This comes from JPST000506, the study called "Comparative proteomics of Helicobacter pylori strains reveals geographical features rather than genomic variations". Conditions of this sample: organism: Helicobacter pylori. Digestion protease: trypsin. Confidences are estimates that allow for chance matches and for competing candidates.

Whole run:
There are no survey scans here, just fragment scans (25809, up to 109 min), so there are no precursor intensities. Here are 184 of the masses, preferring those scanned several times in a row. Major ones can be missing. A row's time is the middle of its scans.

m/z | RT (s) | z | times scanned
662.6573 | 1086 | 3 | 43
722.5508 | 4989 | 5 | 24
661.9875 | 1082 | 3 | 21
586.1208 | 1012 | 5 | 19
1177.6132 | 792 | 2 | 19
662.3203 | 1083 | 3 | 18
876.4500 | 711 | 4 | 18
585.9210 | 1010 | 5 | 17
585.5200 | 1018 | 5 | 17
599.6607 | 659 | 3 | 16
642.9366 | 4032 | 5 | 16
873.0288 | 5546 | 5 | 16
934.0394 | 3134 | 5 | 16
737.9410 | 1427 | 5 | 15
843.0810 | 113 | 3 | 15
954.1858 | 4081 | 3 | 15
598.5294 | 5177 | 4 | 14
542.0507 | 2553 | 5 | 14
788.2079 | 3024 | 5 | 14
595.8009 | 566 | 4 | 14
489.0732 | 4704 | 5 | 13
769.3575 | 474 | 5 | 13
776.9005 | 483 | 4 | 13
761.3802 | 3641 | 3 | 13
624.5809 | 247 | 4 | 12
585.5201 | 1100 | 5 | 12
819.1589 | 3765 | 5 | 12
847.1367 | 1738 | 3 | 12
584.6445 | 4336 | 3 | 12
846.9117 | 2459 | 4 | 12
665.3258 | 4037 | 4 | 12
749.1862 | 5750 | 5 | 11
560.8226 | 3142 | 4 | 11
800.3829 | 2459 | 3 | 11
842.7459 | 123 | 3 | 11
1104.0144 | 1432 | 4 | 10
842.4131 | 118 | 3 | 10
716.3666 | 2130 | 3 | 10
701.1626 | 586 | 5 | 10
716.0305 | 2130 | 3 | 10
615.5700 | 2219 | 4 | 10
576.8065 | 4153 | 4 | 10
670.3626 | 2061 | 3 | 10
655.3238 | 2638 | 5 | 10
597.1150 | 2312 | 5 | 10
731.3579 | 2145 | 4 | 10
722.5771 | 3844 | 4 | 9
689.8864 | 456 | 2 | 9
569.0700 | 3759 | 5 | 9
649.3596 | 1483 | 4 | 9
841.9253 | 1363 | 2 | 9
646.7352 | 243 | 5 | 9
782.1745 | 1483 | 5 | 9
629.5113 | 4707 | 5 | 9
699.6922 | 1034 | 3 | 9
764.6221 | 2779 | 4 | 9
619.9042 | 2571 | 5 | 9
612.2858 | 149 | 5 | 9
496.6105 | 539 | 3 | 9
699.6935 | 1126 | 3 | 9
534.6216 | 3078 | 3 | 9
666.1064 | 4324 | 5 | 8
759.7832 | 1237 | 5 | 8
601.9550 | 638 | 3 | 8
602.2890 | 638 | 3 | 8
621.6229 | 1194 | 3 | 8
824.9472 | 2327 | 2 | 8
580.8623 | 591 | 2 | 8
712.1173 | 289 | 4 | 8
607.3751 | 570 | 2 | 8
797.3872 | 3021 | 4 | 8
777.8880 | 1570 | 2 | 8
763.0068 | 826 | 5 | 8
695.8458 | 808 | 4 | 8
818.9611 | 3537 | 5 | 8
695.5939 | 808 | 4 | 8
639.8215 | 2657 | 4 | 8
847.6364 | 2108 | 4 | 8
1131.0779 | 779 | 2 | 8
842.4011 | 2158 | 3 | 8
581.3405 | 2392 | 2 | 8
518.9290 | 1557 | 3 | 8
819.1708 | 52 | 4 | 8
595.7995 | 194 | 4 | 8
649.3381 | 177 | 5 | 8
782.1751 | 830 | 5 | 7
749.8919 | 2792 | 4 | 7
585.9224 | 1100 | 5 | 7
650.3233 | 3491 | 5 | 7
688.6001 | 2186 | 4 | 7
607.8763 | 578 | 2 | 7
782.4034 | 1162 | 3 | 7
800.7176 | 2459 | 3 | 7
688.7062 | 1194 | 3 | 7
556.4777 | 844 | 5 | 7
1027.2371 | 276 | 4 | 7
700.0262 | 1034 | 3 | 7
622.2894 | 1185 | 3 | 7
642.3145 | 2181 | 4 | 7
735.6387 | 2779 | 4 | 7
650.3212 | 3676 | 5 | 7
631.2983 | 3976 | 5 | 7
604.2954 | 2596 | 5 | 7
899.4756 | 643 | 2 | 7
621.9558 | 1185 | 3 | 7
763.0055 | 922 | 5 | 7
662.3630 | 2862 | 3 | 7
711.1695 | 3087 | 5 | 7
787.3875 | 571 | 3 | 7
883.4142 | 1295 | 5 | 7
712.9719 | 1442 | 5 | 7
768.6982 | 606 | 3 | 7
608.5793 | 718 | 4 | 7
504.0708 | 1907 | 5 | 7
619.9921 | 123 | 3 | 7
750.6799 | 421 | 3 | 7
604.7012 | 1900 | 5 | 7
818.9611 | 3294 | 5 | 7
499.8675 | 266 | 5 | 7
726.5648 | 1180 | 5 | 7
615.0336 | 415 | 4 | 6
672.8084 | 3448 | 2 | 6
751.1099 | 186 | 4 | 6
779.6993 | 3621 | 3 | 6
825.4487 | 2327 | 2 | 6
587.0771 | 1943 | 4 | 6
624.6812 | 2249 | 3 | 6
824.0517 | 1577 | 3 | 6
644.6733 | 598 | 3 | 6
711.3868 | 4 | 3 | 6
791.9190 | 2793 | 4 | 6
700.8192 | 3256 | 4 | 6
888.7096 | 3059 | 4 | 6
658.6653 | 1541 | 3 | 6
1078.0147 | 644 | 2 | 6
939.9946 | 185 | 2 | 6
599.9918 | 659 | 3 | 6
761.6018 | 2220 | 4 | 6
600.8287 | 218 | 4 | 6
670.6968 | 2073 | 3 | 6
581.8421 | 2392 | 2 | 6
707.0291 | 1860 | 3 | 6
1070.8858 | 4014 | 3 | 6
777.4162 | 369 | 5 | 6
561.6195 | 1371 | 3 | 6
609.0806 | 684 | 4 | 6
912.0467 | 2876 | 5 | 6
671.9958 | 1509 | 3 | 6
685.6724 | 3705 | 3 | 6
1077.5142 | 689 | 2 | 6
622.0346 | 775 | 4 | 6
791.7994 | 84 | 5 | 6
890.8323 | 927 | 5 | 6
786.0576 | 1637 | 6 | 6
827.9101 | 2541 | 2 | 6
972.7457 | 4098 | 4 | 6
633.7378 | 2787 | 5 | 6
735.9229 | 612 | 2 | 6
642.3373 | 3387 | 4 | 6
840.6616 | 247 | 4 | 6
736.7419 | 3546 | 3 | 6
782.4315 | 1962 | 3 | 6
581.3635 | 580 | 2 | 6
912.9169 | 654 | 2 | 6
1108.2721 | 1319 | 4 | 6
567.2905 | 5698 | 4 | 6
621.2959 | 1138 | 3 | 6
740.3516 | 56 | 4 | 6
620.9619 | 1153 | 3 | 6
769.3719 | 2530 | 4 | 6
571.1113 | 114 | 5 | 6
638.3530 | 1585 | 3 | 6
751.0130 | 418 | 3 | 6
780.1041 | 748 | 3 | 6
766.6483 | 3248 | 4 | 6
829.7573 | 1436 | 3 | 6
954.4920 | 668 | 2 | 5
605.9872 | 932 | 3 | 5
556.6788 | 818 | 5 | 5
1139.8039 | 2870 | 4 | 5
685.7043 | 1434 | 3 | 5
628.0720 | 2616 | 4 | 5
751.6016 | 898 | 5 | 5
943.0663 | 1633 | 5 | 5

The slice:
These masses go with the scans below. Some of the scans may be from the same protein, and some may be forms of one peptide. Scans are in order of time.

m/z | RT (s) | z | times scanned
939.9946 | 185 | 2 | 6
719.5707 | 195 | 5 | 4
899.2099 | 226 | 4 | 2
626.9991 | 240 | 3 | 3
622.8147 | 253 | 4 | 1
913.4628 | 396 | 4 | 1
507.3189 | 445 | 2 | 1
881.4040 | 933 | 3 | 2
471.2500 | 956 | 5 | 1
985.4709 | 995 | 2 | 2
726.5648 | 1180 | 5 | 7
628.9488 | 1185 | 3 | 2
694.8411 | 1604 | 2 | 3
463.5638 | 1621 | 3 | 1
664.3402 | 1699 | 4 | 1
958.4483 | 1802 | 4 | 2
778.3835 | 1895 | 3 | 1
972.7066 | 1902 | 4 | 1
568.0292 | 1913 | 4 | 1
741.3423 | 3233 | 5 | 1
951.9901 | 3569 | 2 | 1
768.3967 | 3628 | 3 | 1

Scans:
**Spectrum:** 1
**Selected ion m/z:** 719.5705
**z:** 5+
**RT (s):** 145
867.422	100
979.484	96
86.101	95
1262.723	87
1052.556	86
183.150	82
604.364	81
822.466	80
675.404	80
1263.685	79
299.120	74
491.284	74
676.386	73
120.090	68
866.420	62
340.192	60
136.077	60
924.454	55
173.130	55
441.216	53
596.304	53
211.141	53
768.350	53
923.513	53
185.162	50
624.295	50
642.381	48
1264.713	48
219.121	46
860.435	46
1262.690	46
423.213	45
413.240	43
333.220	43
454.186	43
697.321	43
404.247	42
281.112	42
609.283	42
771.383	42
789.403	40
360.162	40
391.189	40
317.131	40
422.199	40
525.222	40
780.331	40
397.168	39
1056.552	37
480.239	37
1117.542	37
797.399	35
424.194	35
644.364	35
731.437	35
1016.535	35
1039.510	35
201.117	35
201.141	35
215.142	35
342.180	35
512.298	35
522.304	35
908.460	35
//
Top candidate: VC[+57.0215]HQVELISNNPNASQQSIVIPLETFALSASVK (confidence 90%)
Protein: Plasminogen-binding protein PgbB (pgbB, O25534)
Peak assignments: y3 333.220 | b3 397.168 | y4 404.247 | y5 491.284 | b4 525.222 | y6 604.364 | b5 624.295 | y7 675.404 | y8 822.466 | b7 866.420 | y9 923.513 | b8 979.484 | y10 1052.556 | y12 1262.690

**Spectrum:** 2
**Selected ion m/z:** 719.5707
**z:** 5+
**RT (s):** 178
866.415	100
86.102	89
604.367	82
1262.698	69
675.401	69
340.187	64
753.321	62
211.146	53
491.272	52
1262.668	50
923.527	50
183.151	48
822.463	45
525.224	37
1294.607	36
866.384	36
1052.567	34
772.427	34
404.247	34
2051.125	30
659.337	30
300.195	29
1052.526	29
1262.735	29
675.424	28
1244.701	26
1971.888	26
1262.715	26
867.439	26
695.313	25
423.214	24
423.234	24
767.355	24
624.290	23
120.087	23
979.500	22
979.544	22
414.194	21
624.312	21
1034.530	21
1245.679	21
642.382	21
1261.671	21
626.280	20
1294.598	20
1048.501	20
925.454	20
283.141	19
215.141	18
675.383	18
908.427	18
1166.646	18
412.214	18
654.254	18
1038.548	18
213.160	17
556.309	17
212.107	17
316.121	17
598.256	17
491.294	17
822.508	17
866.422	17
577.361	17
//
The same precursor as scan 1. Recurring here: scan 1's b8, y4, y6, y7, y8, y9, y10 and y12.
Top candidate: VC[+57.0215]HQVELISNNPNASQQSIVIPLETFALSASVK (confidence 90%)
Protein: Plasminogen-binding protein PgbB (pgbB, O25534)
Peak assignments: internal PNA 283.141 | internal PLE 340.187 | y4 404.247 | b4 525.224 | y6 604.367 | b5 624.290 | internal PLETFA 659.337 | y7 675.401 | b6 753.321 | y8 822.463 | b7 866.422 | y9 923.527 | b8 979.500 | y10 1052.567 | y12-H2O 1244.701 | y12-NH3 1245.679 | b23-H2O(2+) 1262.668 | y12 1262.698 | b11 1294.607

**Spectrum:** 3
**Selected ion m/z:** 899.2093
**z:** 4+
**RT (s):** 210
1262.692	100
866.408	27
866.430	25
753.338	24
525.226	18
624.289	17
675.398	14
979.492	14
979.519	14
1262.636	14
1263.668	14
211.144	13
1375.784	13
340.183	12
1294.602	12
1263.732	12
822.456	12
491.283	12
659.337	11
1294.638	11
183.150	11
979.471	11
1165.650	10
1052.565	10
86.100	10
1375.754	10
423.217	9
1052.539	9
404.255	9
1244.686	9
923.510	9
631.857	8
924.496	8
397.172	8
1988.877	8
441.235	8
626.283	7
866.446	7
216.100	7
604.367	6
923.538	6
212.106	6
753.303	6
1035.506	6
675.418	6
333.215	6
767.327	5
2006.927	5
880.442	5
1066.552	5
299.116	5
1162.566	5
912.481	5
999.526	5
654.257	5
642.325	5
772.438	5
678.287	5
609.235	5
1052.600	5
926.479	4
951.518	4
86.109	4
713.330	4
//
The same neutral mass as scan 1, at another charge. Shared peaks include that scan's y4, y5, y6, y7, y8, y9, y10 and y12.
Top candidate: VC[+57.0215]HQVELISNNPNASQQSIVIPLETFALSASVK (confidence 99%)
Protein: Plasminogen-binding protein PgbB (pgbB, O25534)
Peak assignments: internal IP-CO 183.150 | internal IP 211.144 | internal SQ 216.100 | y3 333.215 | b3 397.172 | y4 404.255 | internal PLET 441.235 | y5 491.283 | b4 525.226 | y6 604.367 | b5 624.289 | y12(2+) 631.857 | internal PLETFA 659.337 | y7 675.398 | b6 753.338 | y8 822.456 | b7 866.408 | y9 923.510 | b8 979.492 | y10 1052.565 | b9 1066.552 | b10-H2O 1162.566 | y11 1165.650 | y12-H2O 1244.686 | b23-H2O(2+) 1262.636 | y12 1262.692 | b11 1294.638 | y13 1375.784 | b18 2006.927

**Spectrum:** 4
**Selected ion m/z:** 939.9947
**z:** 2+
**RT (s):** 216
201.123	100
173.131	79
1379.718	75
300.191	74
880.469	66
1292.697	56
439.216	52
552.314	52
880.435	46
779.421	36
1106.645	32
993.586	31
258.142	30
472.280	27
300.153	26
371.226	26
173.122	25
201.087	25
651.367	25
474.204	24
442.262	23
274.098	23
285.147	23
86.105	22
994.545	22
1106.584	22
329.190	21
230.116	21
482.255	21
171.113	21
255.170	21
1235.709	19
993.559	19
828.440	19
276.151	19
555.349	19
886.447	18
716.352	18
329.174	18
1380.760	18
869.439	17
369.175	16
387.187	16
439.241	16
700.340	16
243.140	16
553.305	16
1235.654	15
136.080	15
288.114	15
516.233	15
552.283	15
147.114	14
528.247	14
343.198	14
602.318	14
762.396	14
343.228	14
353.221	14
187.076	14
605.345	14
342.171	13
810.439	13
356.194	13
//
Top candidate: SIVAESGELITQVLYEK (confidence 99%)
Protein: Diaminopimelate decarboxylase (lysA, B4XMC6)
Peak assignments: y1 147.114 | internal VA 171.113 | a2 173.131 | internal AE 201.087 | b2 201.123 | y2-H2O 258.142 | y2 276.151 | internal VAE 300.153 | b3 300.191 | internal ITQ 343.198 | b4-H2O 353.221 | b4 371.226 | internal VAES 387.187 | y3 439.216 | internal ITQV 442.262 | b5-H2O 482.255 | y5 651.367 | y6-NH3 762.396 | y6 779.421 | y7 880.469 | b9 886.447 | y8 993.559 | y9 1106.645 | y10 1235.709 | y11 1292.697 | y12 1379.718

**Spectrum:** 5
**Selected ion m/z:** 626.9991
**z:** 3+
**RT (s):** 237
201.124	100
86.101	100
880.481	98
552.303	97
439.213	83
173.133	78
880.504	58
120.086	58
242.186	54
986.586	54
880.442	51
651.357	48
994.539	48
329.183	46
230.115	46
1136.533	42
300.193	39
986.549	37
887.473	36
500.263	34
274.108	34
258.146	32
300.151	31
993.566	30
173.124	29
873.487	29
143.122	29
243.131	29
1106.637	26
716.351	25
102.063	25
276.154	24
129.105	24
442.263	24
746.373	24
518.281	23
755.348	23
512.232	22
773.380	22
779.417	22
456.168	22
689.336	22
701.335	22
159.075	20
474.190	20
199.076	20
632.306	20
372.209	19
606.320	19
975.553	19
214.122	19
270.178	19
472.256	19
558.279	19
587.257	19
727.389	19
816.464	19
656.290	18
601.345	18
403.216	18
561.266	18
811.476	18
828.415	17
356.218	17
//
The same neutral mass as scan 4, at another charge and at about the same time. Shared peaks include scan 4's b2, b3, y2, y3, y6, y7, y8 and y9.
Top candidate: SIVAESGELITQVLYEK (confidence 99%)
Protein: Diaminopimelate decarboxylase (lysA, B4XMC6)
Peak assignments: b2 201.124 | y2-H2O 258.146 | y2 276.154 | b3 300.193 | internal TQV 329.183 | internal ELI 356.218 | y3 439.213 | internal ITQV 442.263 | b5 500.263 | y4 552.303 | y13-NH3(2+) 746.373 | b8-H2O 755.348 | b8 773.380 | y6 779.417 | y7 880.481 | y16-H2O(2+) 887.473 | y8-H2O 975.553 | y8 993.566 | y9 1106.637

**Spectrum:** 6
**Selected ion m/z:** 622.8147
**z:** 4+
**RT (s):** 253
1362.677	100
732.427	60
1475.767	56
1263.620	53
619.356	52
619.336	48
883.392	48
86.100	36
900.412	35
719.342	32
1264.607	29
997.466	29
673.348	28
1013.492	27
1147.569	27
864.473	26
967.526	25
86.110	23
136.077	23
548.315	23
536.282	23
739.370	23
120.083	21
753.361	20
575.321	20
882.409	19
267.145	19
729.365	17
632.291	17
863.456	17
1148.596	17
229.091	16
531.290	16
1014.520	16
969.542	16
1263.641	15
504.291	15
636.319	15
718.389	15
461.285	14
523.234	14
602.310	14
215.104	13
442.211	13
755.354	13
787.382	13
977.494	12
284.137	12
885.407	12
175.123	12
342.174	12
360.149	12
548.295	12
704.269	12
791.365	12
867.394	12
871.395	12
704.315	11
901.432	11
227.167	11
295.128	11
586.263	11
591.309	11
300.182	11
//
Top candidate: FFNNITYLIVDGNNMIASTGKR (confidence 50%) / FFNNITYIIVDGNNMIASTGKR (confidence 50%)
The I/L forms fit the peaks equally well.
Protein: Plasminogen-binding protein PgbB (pgbB, O25534)
Peak assignments (best match): immonium F 120.083 | immonium Y 136.077 | internal VD 215.104 | a2 267.145 | y4 461.285 | b4 523.234 | y5-NH3 531.290 | y5 548.315 | y6 619.356 | b5 636.319 | b6-H2O 719.342 | y7 732.427 | b7-H2O 882.409 | b7-NH3 883.392 | b7 900.412 | b8 1013.492 | y11 1148.596 | y12 1263.620 | y13 1362.677 | y14 1475.767

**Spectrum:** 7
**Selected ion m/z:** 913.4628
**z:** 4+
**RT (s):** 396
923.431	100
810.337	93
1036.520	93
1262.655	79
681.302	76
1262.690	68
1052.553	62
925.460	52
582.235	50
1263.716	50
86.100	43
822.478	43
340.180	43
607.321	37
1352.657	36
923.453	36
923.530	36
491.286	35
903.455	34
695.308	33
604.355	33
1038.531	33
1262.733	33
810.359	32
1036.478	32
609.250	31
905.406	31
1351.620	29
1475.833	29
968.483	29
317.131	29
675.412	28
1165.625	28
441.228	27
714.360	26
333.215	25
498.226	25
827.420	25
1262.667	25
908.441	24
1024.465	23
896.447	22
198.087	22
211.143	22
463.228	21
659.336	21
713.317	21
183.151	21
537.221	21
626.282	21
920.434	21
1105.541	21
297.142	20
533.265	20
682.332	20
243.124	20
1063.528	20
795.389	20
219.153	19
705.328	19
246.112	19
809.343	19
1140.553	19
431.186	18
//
Relative to scan 2, the neutral mass is about 57.00 Da heavier. The peaks in common include scan 2's y6, y7, y8, y9, y10 and y12. Moved by the same mass: scan 2's b4 to 582.235, b5 to 681.302, b7 to 923.431, b8 to 1036.520, b11 to 1351.620.
Top candidate: [+57.0215]-VC[+57.0215]HQVELISNNPNASQQSIVIPLETFALSASVK (confidence 55%) / VC[+57.0215]H[+57.0215]QVELISNNPNASQQSIVIPLETFALSASVK (confidence 25%) / another sequence or form (confidence 20%)
The fragments leave the site open.
Protein: Plasminogen-binding protein PgbB (pgbB, O25534)
Peak assignments (best match): b2 317.131 | y3 333.215 | internal SQQS 431.186 | y5 491.286 | internal PNASQ 498.226 | b4 582.235 | y6 604.355 | internal PNASQQ 626.282 | internal PLETFA 659.336 | y7 675.412 | b5 681.302 | b6 810.359 | y8 822.478 | b7 923.431 | y9 923.530 | b8 1036.520 | y10 1052.553 | b9-H2O 1105.541 | y11 1165.625 | y12 1262.690 | b11 1351.620

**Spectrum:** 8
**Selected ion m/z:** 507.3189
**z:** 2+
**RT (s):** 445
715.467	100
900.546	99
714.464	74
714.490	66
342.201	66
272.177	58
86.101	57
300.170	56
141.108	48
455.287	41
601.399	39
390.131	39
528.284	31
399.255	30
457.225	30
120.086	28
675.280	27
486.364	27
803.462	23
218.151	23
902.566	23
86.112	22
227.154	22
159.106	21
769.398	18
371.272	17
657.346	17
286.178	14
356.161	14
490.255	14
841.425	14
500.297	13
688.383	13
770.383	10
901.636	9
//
Top candidate: IWLDLLLK (confidence 98%)
Protein: protein adenylyltransferase (B0X56_04660, A0ABD6QX11)
Peak assignments: a2 272.177 | b2 300.170 | internal LDL 342.201 | internal LDLL 455.287 | y4 486.364 | b4 528.284 | y5 601.399 | y6 714.464 | y7 900.546

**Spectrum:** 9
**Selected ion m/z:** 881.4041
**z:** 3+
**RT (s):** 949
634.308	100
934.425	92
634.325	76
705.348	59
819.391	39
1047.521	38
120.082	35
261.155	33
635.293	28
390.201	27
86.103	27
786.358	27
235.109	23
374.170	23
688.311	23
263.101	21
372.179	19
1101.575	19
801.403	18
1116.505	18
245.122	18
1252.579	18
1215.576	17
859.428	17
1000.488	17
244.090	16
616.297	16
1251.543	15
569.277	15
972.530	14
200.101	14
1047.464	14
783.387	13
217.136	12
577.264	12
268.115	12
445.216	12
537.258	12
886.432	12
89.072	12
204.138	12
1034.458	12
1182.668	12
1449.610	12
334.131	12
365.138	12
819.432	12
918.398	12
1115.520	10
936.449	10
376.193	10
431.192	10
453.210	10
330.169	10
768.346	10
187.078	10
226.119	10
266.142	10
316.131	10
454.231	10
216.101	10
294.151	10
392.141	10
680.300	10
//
Top candidate: AQN[+0.9840]DDKLTIDFEGFIDNAPFEGGK (confidence 85%) / another sequence or form (confidence 15%)
Protein: Trigger factor (tig, P56420)
Peak assignments: immonium F 120.082 | b2 200.101 | y2 204.138 | internal DF-CO 235.109 | internal QN[+0.9840] 244.090 | y3 261.155 | internal DF 263.101 | internal PFE 374.170 | y4 390.201 | internal DFE 392.141 | internal PFEG 431.192 | y5 537.258 | y6-H2O 616.297 | y6 634.325 | y7 705.348 | b7-H2O 768.346 | b7 786.358 | y8-H2O 801.403 | y8 819.391 | y9 934.425 | b9 1000.488 | y10 1047.521 | b10 1115.520

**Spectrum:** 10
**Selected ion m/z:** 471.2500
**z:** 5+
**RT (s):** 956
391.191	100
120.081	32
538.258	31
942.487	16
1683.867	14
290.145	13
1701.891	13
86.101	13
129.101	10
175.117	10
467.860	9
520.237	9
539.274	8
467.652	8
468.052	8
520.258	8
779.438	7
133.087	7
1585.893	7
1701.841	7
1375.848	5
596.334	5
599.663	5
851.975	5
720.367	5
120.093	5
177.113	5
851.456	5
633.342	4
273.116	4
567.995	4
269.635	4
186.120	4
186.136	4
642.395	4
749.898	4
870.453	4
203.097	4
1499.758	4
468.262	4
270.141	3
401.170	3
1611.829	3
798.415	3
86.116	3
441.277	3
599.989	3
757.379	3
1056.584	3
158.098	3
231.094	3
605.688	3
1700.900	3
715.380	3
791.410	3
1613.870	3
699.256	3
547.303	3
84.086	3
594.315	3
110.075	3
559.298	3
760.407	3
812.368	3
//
Top candidate: GKTELIHYIKSC[+57.0215]LASLFTDR (confidence 90%)
Protein: Phosphoenolpyruvate synthase (ppsA, P56070)
Peak assignments: immonium F 120.081 | y1 175.117 | b2 186.120 | y4(2+) 269.635 | b3-NH3 270.141 | y2-NH3 273.116 | y2 290.145 | y3 391.191 | prec-H2O(5+) 467.652 | y4-H2O 520.258 | y4 538.258 | y5-H2O 633.342 | y6-H2O 720.367 | b7 779.438 | y7-H2O 791.410 | b15(2+) 851.456 | b8 942.487 | b15-H2O 1683.867 | b15 1701.891

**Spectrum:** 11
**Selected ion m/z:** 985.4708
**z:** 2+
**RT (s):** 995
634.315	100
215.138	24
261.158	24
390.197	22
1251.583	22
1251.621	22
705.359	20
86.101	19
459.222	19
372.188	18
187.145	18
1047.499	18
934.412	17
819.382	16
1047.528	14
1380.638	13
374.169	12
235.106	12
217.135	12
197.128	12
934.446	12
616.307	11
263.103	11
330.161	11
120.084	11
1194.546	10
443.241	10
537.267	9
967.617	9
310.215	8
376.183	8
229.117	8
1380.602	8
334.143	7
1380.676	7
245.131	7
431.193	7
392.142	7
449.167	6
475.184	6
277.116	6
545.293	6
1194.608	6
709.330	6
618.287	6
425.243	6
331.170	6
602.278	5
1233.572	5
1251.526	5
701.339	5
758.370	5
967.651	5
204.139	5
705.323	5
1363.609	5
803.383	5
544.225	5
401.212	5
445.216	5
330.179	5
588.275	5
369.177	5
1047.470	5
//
Relative to scan 9, the neutral mass is about 672.26 Da lighter. Recurring here: scan 9's y3, y4, y5, y6, y7, y9 and y10.
Top candidate: LTIDFEGFIDNAPFEGGK (confidence 99%)
Protein: Trigger factor (tig, P56420)
Peak assignments: a2 187.145 | b2-H2O 197.128 | b2 215.138 | internal ID 229.117 | internal DF-CO 235.106 | y3 261.158 | internal DF 263.103 | internal FE 277.116 | b3-H2O 310.215 | y4-H2O 372.188 | internal PFE 374.169 | internal IDF 376.183 | y4 390.197 | internal DFE 392.142 | b4-H2O 425.243 | internal PFEG 431.193 | b4 443.241 | internal DFEG 449.167 | y5 537.267 | y6-H2O 616.307 | y6 634.315 | b6-H2O 701.339 | y7 705.359 | b7-H2O 758.370 | y9 934.412 | y10 1047.499 | y12-H2O 1233.572 | y12 1251.583 | y13-NH3 1363.609 | y13 1380.638

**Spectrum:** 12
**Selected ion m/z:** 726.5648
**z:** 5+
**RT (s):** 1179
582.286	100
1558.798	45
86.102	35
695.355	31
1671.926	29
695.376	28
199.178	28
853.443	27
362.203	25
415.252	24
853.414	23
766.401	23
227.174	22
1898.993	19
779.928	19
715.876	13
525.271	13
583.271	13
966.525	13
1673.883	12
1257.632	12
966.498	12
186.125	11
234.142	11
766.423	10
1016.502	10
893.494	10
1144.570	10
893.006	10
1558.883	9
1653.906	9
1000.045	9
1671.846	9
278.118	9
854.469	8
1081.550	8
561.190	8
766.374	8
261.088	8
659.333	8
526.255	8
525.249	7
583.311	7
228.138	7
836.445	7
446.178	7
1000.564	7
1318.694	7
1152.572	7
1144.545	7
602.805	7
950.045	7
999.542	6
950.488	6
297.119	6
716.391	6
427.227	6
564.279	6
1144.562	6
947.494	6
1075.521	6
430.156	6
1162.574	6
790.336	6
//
Top candidate: not identified

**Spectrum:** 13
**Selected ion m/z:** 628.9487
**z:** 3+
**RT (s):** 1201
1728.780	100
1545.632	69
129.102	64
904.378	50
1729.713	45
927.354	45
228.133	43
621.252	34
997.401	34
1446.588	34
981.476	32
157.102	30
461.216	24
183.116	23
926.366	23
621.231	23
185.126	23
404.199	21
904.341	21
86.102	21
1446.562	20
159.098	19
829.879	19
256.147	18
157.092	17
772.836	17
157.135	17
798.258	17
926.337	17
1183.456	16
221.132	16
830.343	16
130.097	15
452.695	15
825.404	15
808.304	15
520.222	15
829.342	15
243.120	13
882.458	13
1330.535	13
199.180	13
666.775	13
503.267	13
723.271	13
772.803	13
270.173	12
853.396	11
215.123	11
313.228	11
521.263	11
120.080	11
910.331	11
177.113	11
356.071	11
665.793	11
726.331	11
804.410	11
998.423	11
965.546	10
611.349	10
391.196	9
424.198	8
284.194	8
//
Top candidate: none found

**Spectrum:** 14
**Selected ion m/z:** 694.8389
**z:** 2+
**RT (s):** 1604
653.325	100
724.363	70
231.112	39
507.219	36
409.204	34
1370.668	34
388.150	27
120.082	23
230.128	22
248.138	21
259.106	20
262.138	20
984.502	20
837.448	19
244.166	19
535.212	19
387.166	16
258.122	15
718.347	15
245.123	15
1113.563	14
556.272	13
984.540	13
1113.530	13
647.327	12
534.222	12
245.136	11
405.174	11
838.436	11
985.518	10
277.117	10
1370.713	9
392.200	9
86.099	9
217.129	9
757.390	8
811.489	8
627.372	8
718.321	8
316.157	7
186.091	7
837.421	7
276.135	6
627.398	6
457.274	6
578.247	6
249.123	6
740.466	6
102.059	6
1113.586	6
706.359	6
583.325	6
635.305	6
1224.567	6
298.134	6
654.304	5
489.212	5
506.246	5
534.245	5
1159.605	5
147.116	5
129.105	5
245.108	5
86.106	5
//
Top candidate: QFEFLAPFFDK (confidence 99%)
Protein: tRNA U34 carboxymethyltransferase (cmoB, O25173)
Peak assignments: immonium F 120.082 | y1 147.116 | y2-NH3 245.108 | a2 248.138 | internal FE-CO 249.123 | b2-H2O 258.122 | b2-NH3 259.106 | y2 262.138 | b2 276.135 | internal FE 277.117 | b3-H2O 387.166 | b3-NH3 388.150 | b3 405.174 | y3 409.204 | internal PFFD 507.219 | b4-H2O 534.222 | b4-NH3 535.212 | y4 556.272 | y5-H2O 635.305 | b5-H2O 647.327 | y5 653.325 | y6-H2O 706.359 | b6-H2O 718.347 | y6 724.363 | y7 837.448 | y8 984.502 | y9 1113.563 | b10-H2O 1224.567

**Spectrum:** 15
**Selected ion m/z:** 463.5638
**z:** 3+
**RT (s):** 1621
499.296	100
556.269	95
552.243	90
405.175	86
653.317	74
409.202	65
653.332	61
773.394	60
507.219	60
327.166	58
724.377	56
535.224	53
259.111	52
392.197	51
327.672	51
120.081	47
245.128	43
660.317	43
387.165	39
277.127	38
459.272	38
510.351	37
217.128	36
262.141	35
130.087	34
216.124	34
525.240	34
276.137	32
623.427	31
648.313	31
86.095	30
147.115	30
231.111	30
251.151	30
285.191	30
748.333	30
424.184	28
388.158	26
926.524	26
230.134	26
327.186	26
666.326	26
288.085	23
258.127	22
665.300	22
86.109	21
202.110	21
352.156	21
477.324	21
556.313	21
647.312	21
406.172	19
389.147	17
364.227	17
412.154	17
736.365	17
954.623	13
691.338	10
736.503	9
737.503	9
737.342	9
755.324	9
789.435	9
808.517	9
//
Same neutral mass as scan 14, at another charge and at about the same time. Recurring here: that scan's b2, b3, y1, y2, y3, y4, y5 and y6.
Top candidate: QFEFLAPFFDK (confidence 99%)
Protein: tRNA U34 carboxymethyltransferase (cmoB, O25173)
Peak assignments: immonium L/I 86.095 | immonium F 120.081 | y1-NH3 130.087 | y1 147.115 | internal PF 245.128 | b2-H2O 258.127 | b2-NH3 259.111 | y2 262.141 | b2 276.137 | y5(2+) 327.166 | b3-H2O 387.165 | b3-NH3 388.158 | internal PFF 392.197 | b3 405.175 | internal FEF-H2O 406.172 | y3 409.202 | internal FEF 424.184 | internal PFFD 507.219 | b4-NH3 535.224 | b4 552.243 | y4 556.269 | b5-H2O 647.312 | b5-NH3 648.313 | y5 653.332 | y6 724.377 | b6 736.365

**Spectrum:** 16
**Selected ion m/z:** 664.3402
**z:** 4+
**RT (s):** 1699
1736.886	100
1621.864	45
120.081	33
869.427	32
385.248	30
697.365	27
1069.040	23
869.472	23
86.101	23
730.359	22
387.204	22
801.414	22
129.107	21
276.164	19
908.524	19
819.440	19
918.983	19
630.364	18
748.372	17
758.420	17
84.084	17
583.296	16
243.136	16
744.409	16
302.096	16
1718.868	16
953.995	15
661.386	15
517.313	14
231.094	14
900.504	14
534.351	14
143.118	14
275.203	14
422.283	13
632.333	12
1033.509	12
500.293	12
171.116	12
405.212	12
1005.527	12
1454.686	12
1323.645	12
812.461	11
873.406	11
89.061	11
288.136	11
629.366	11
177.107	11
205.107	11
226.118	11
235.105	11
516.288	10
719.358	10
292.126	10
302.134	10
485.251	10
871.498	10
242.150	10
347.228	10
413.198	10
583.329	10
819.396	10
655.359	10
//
Top candidate: LGFSITEAVDGEDGLNKLEMLFKK (confidence 90%)
Protein: Chemotaxis protein CheV3 (cheV3, O25154)
Peak assignments: immonium F 120.081 | a2 143.118 | y2 275.203 | internal GFS 292.126 | internal DGE 302.096 | internal TEA 302.134 | b4-H2O 387.204 | b4 405.212 | y3 422.283 | b5-H2O 500.293 | b8-H2O 801.414 | b8 819.440 | y7 908.524 | y17(2+) 953.995 | a10 1005.527 | b10 1033.509 | y19(2+) 1069.040 | y14 1621.864 | y15-H2O 1718.868 | y15 1736.886

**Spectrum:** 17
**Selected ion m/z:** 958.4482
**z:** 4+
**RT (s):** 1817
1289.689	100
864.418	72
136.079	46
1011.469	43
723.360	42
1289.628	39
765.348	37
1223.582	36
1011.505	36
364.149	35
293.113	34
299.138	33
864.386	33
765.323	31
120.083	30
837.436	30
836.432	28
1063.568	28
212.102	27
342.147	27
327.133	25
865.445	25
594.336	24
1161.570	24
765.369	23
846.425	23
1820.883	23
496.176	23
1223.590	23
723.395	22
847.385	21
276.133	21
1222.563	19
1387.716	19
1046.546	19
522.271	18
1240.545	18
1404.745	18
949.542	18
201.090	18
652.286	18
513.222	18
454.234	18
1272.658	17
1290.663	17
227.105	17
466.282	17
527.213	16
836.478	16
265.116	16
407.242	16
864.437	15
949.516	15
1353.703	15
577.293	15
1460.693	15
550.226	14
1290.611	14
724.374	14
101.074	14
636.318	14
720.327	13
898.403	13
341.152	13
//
Top candidate: IGVHDNEVFQTLYYEAMMTGQNPENLIEQYRK (confidence 90%)
Protein: Trigger factor (tig, P56420)
Peak assignments: immonium F 120.083 | internal YEA 364.149 | b4 407.242 | internal PENL 454.234 | y3 466.282 | b5 522.271 | internal YYEA 527.213 | y4 594.336 | b6 636.318 | b7 765.348 | y14-H2O(2+) 836.432 | y6 836.478 | b8-H2O 846.425 | b8-NH3 847.385 | b8 864.418 | y7 949.542 | b9 1011.505 | y8-NH3 1046.546 | y8 1063.568 | b11-H2O 1222.563 | b11-NH3 1223.582 | y10-NH3 1272.658 | y10 1289.689 | b12 1353.703 | y15 1820.883

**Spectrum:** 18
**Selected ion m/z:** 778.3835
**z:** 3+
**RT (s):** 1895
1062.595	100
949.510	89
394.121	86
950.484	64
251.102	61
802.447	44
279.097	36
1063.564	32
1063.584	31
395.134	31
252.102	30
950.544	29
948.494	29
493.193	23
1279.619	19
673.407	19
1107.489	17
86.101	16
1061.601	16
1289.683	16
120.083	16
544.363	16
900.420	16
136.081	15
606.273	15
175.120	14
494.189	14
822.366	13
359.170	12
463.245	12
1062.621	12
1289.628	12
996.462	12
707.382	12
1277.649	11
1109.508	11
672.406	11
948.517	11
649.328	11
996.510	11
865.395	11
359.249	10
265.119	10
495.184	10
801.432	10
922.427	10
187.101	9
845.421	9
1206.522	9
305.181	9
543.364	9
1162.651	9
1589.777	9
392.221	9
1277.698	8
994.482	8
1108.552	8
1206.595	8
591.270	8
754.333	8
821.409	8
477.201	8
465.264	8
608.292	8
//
Top candidate: FFNNITYLIVDGNNMIASTGK via the M+1 peak (confidence 35%) / FFNNITYIIVDGNNMIASTGK via the M+1 peak (confidence 35%) / another sequence or form (confidence 30%)
The I/L forms fit the peaks equally well.
Protein: Plasminogen-binding protein PgbB (pgbB, O25534), if the peptide is right
Peak assignments (best match): immonium F 120.083 | y3 305.181 | y4 392.221 | y5 463.245 | y7 707.382 | y8 821.409 | b7 900.420 | y11 1107.489 | y12 1206.595

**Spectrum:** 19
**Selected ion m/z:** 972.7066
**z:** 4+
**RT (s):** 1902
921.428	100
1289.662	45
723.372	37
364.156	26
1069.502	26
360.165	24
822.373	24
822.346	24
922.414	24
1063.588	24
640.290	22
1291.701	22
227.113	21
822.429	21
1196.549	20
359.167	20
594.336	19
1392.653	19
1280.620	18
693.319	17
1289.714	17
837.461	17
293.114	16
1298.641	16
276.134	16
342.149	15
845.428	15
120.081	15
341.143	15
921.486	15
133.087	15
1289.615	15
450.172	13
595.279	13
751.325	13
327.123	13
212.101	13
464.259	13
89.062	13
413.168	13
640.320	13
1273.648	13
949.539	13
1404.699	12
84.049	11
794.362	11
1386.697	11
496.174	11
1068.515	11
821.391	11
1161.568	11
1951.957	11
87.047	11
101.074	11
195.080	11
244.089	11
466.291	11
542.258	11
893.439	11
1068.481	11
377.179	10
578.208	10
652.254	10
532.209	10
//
Top candidate: [+57.0215]-IGVHDNEVFQTLYYEAMMTGQNPENLIEQYRK (confidence 30%) / IGVH[+57.0215]DNEVFQTLYYEAMMTGQNPENLIEQYRK (confidence 5%) / another sequence or form (confidence 65%)
The fragments leave the site open.
Protein: Trigger factor (tig, P56420), if the peptide is right
Peak assignments (best match): immonium F 120.081 | internal NPE 341.143 | internal FQT-H2O 359.167 | internal FQT 377.179 | b4 464.259 | internal HDNE 496.174 | y4 594.336 | b6 693.319 | y5 723.372 | b7 822.373 | y14(2+) 845.428 | a8 893.439 | b8 921.428 | y7 949.539 | y8 1063.588 | b9 1068.515 | b10 1196.549 | y10 1289.662 | y11-NH3 1386.697 | y16 1951.957

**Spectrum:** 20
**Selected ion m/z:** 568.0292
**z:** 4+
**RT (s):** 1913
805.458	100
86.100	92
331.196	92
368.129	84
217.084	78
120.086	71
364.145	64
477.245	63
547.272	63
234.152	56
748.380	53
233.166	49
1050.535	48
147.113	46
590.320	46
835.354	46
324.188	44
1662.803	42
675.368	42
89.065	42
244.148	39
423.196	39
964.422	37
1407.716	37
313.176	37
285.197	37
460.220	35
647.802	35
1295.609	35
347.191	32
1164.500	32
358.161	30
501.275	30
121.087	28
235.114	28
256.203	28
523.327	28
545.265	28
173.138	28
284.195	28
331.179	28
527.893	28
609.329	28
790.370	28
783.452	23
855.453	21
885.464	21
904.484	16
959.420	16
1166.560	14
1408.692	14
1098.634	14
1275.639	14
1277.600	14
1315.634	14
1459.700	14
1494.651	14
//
Top candidate: TDFILGQSLEDFLDKTDPSK (confidence 99%)
Protein: tRNA U34 carboxymethyltransferase (cmoB, O25173)
Peak assignments: y1 147.113 | b2 217.084 | internal ILG 284.195 | y3 331.196 | internal LED 358.161 | b3 364.145 | y5 547.272 | b5 590.320 | y11(2+) 647.802 | y6 675.368 | y8-H2O 885.464 | y9 1050.535 | y11-NH3 1277.600 | y12 1407.716 | y15-NH3 1662.803

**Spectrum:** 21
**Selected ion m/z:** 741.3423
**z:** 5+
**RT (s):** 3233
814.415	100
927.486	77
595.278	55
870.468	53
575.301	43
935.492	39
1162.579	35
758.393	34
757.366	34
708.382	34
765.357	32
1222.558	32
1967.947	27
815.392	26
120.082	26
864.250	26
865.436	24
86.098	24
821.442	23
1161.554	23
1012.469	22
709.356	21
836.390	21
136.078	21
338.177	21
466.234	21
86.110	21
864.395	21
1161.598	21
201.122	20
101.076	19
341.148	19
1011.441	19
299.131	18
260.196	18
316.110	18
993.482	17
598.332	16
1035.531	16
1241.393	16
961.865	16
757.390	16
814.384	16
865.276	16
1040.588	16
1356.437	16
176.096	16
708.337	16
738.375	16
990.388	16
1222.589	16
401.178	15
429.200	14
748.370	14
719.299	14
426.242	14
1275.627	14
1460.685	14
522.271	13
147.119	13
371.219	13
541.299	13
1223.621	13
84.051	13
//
Relative to scan 17, the neutral mass is about 128.09 Da lighter. Recurring here: that scan's b5 and b7. Moved by the same mass: scan 17's y7 to 821.442 (y6 here), y8 to 935.492 (y7 here), y10 to 1161.598 (y9 here).
Top candidate: IGVHDNEVFQTLYYEAMMTGQNPENLIEQYR (confidence 90%)
Protein: Trigger factor (tig, P56420)
Peak assignments: immonium L/I 86.098 | immonium F 120.082 | immonium Y 136.078 | y2 338.177 | internal TGQN 401.178 | y3 466.234 | b5 522.271 | y4 595.278 | b7 765.357 | y6 821.442 | y7 935.492 | b9-H2O 993.482 | y17(2+) 1012.469 | y9 1161.598 | b11-H2O 1222.589 | y10 1275.627 | y12 1460.685

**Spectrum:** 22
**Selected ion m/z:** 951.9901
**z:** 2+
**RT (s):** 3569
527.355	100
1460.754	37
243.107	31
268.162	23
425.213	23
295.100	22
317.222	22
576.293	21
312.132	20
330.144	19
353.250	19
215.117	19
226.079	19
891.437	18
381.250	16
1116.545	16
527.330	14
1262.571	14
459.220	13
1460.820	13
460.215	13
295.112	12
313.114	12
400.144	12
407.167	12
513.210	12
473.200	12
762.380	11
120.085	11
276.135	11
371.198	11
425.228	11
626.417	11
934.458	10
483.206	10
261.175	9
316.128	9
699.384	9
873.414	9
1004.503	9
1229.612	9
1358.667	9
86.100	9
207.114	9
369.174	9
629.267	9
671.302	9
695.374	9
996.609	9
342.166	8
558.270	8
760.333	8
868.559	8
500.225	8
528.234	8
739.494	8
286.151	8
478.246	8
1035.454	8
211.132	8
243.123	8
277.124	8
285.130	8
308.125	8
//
Top candidate: [+57.0215]-NASIGEMFQELVPIGIK (confidence 75%) / another sequence or form (confidence 25%)
Protein: Phosphoenolpyruvate synthase (ppsA, P56070), if the peptide is right
Peak assignments: a2 215.117 | b2-NH3 226.079 | b2 243.107 | internal FQ 276.135 | b3-H2O 312.132 | b3-NH3 313.114 | y3 317.222 | b3 330.144 | internal PIGI 381.250 | b4-H2O 425.213 | y5 527.355 | y6 626.417 | y7 739.494 | b7 760.333 | y8 868.559 | y9 996.609 | b9 1035.454 | b12-H2O 1358.667 | y13 1460.754

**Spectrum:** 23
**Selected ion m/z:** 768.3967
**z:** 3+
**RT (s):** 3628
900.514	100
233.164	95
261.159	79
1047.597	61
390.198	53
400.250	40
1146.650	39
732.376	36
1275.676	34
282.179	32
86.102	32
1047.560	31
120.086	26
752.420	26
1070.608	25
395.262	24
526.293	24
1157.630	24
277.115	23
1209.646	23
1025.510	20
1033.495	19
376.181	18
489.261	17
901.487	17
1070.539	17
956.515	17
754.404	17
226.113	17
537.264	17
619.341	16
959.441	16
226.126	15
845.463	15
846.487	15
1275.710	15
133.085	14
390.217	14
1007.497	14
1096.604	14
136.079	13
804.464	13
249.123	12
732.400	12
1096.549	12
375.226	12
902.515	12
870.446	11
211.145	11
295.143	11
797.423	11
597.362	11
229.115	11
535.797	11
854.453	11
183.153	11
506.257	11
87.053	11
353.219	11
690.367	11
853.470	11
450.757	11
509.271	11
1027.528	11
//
Top candidate: FLIEGFYYLSPQIFNAPGVK (confidence 90%)
Protein: Uncharacterized protein (BIZ48_07035, A0A0J8GZC8)
Peak assignments: immonium Y 136.079 | a2 233.164 | b2 261.159 | y4 400.250 | y10(2+) 535.797 | y7 732.400 | b7 870.446 | y9-NH3 956.515 | b8 1033.495 | y10 1070.608 | y11 1157.630

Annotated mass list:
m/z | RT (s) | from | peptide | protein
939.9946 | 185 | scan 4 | SIVAESGELITQVLYEK | lysA
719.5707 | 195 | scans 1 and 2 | VC[+57.0215]HQVELISNNPNASQQSIVIPLETFALSASVK | pgbB
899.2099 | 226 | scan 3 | VC[+57.0215]HQVELISNNPNASQQSIVIPLETFALSASVK | pgbB
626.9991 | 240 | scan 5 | SIVAESGELITQVLYEK | lysA
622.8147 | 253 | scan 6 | FFNNITYLIVDGNNMIASTGKR (I or L uncertain) | pgbB
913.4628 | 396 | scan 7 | [+57.0215]-VC[+57.0215]HQVELISNNPNASQQSIVIPLETFALSASVK (site uncertain) | pgbB
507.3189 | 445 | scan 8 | IWLDLLLK | protein adenylyltransferase (A0ABD6QX11)
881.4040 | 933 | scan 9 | AQN[+0.9840]DDKLTIDFEGFIDNAPFEGGK | tig
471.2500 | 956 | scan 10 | GKTELIHYIKSC[+57.0215]LASLFTDR | ppsA
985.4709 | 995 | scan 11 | LTIDFEGFIDNAPFEGGK | tig
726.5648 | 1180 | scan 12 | unknown | -
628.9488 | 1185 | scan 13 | unknown | -
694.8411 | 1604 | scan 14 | QFEFLAPFFDK | cmoB
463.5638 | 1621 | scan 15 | QFEFLAPFFDK | cmoB
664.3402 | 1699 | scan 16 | LGFSITEAVDGEDGLNKLEMLFKK | cheV3
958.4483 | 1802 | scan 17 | IGVHDNEVFQTLYYEAMMTGQNPENLIEQYRK | tig
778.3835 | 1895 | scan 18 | FFNNITYLIVDGNNMIASTGK via the M+1 peak (only a guess) | pgbB, if the peptide is right
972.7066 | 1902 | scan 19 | [+57.0215]-IGVHDNEVFQTLYYEAMMTGQNPENLIEQYRK (only a guess) | tig, if the peptide is right
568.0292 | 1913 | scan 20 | TDFILGQSLEDFLDKTDPSK | cmoB
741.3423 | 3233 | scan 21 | IGVHDNEVFQTLYYEAMMTGQNPENLIEQYR | tig
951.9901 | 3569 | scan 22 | [+57.0215]-NASIGEMFQELVPIGIK (uncertain) | ppsA, if the peptide is right
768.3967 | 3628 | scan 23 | FLIEGFYYLSPQIFNAPGVK | Uncharacterized protein (A0A0J8GZC8)

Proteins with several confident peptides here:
- Scans 1, 2, 3, 6 and 7: 2 peptides of Plasminogen-binding protein PgbB (pgbB, O25534). These scans cover residues 129-161 and 242-263 of its 542 residues. Scan 18 may belong here too.
- Scans 9, 11, 17 and 21: 4 peptides of Trigger factor (tig, P56420). These scans cover residues 162-185 and 374-405 of its 451 residues. Scan 19 may belong here too.
- Scans 14, 15 and 20: 2 peptides of tRNA U34 carboxymethyltransferase (cmoB, O25173). These scans cover residues 93-103 and 221-240 of its 261 residues.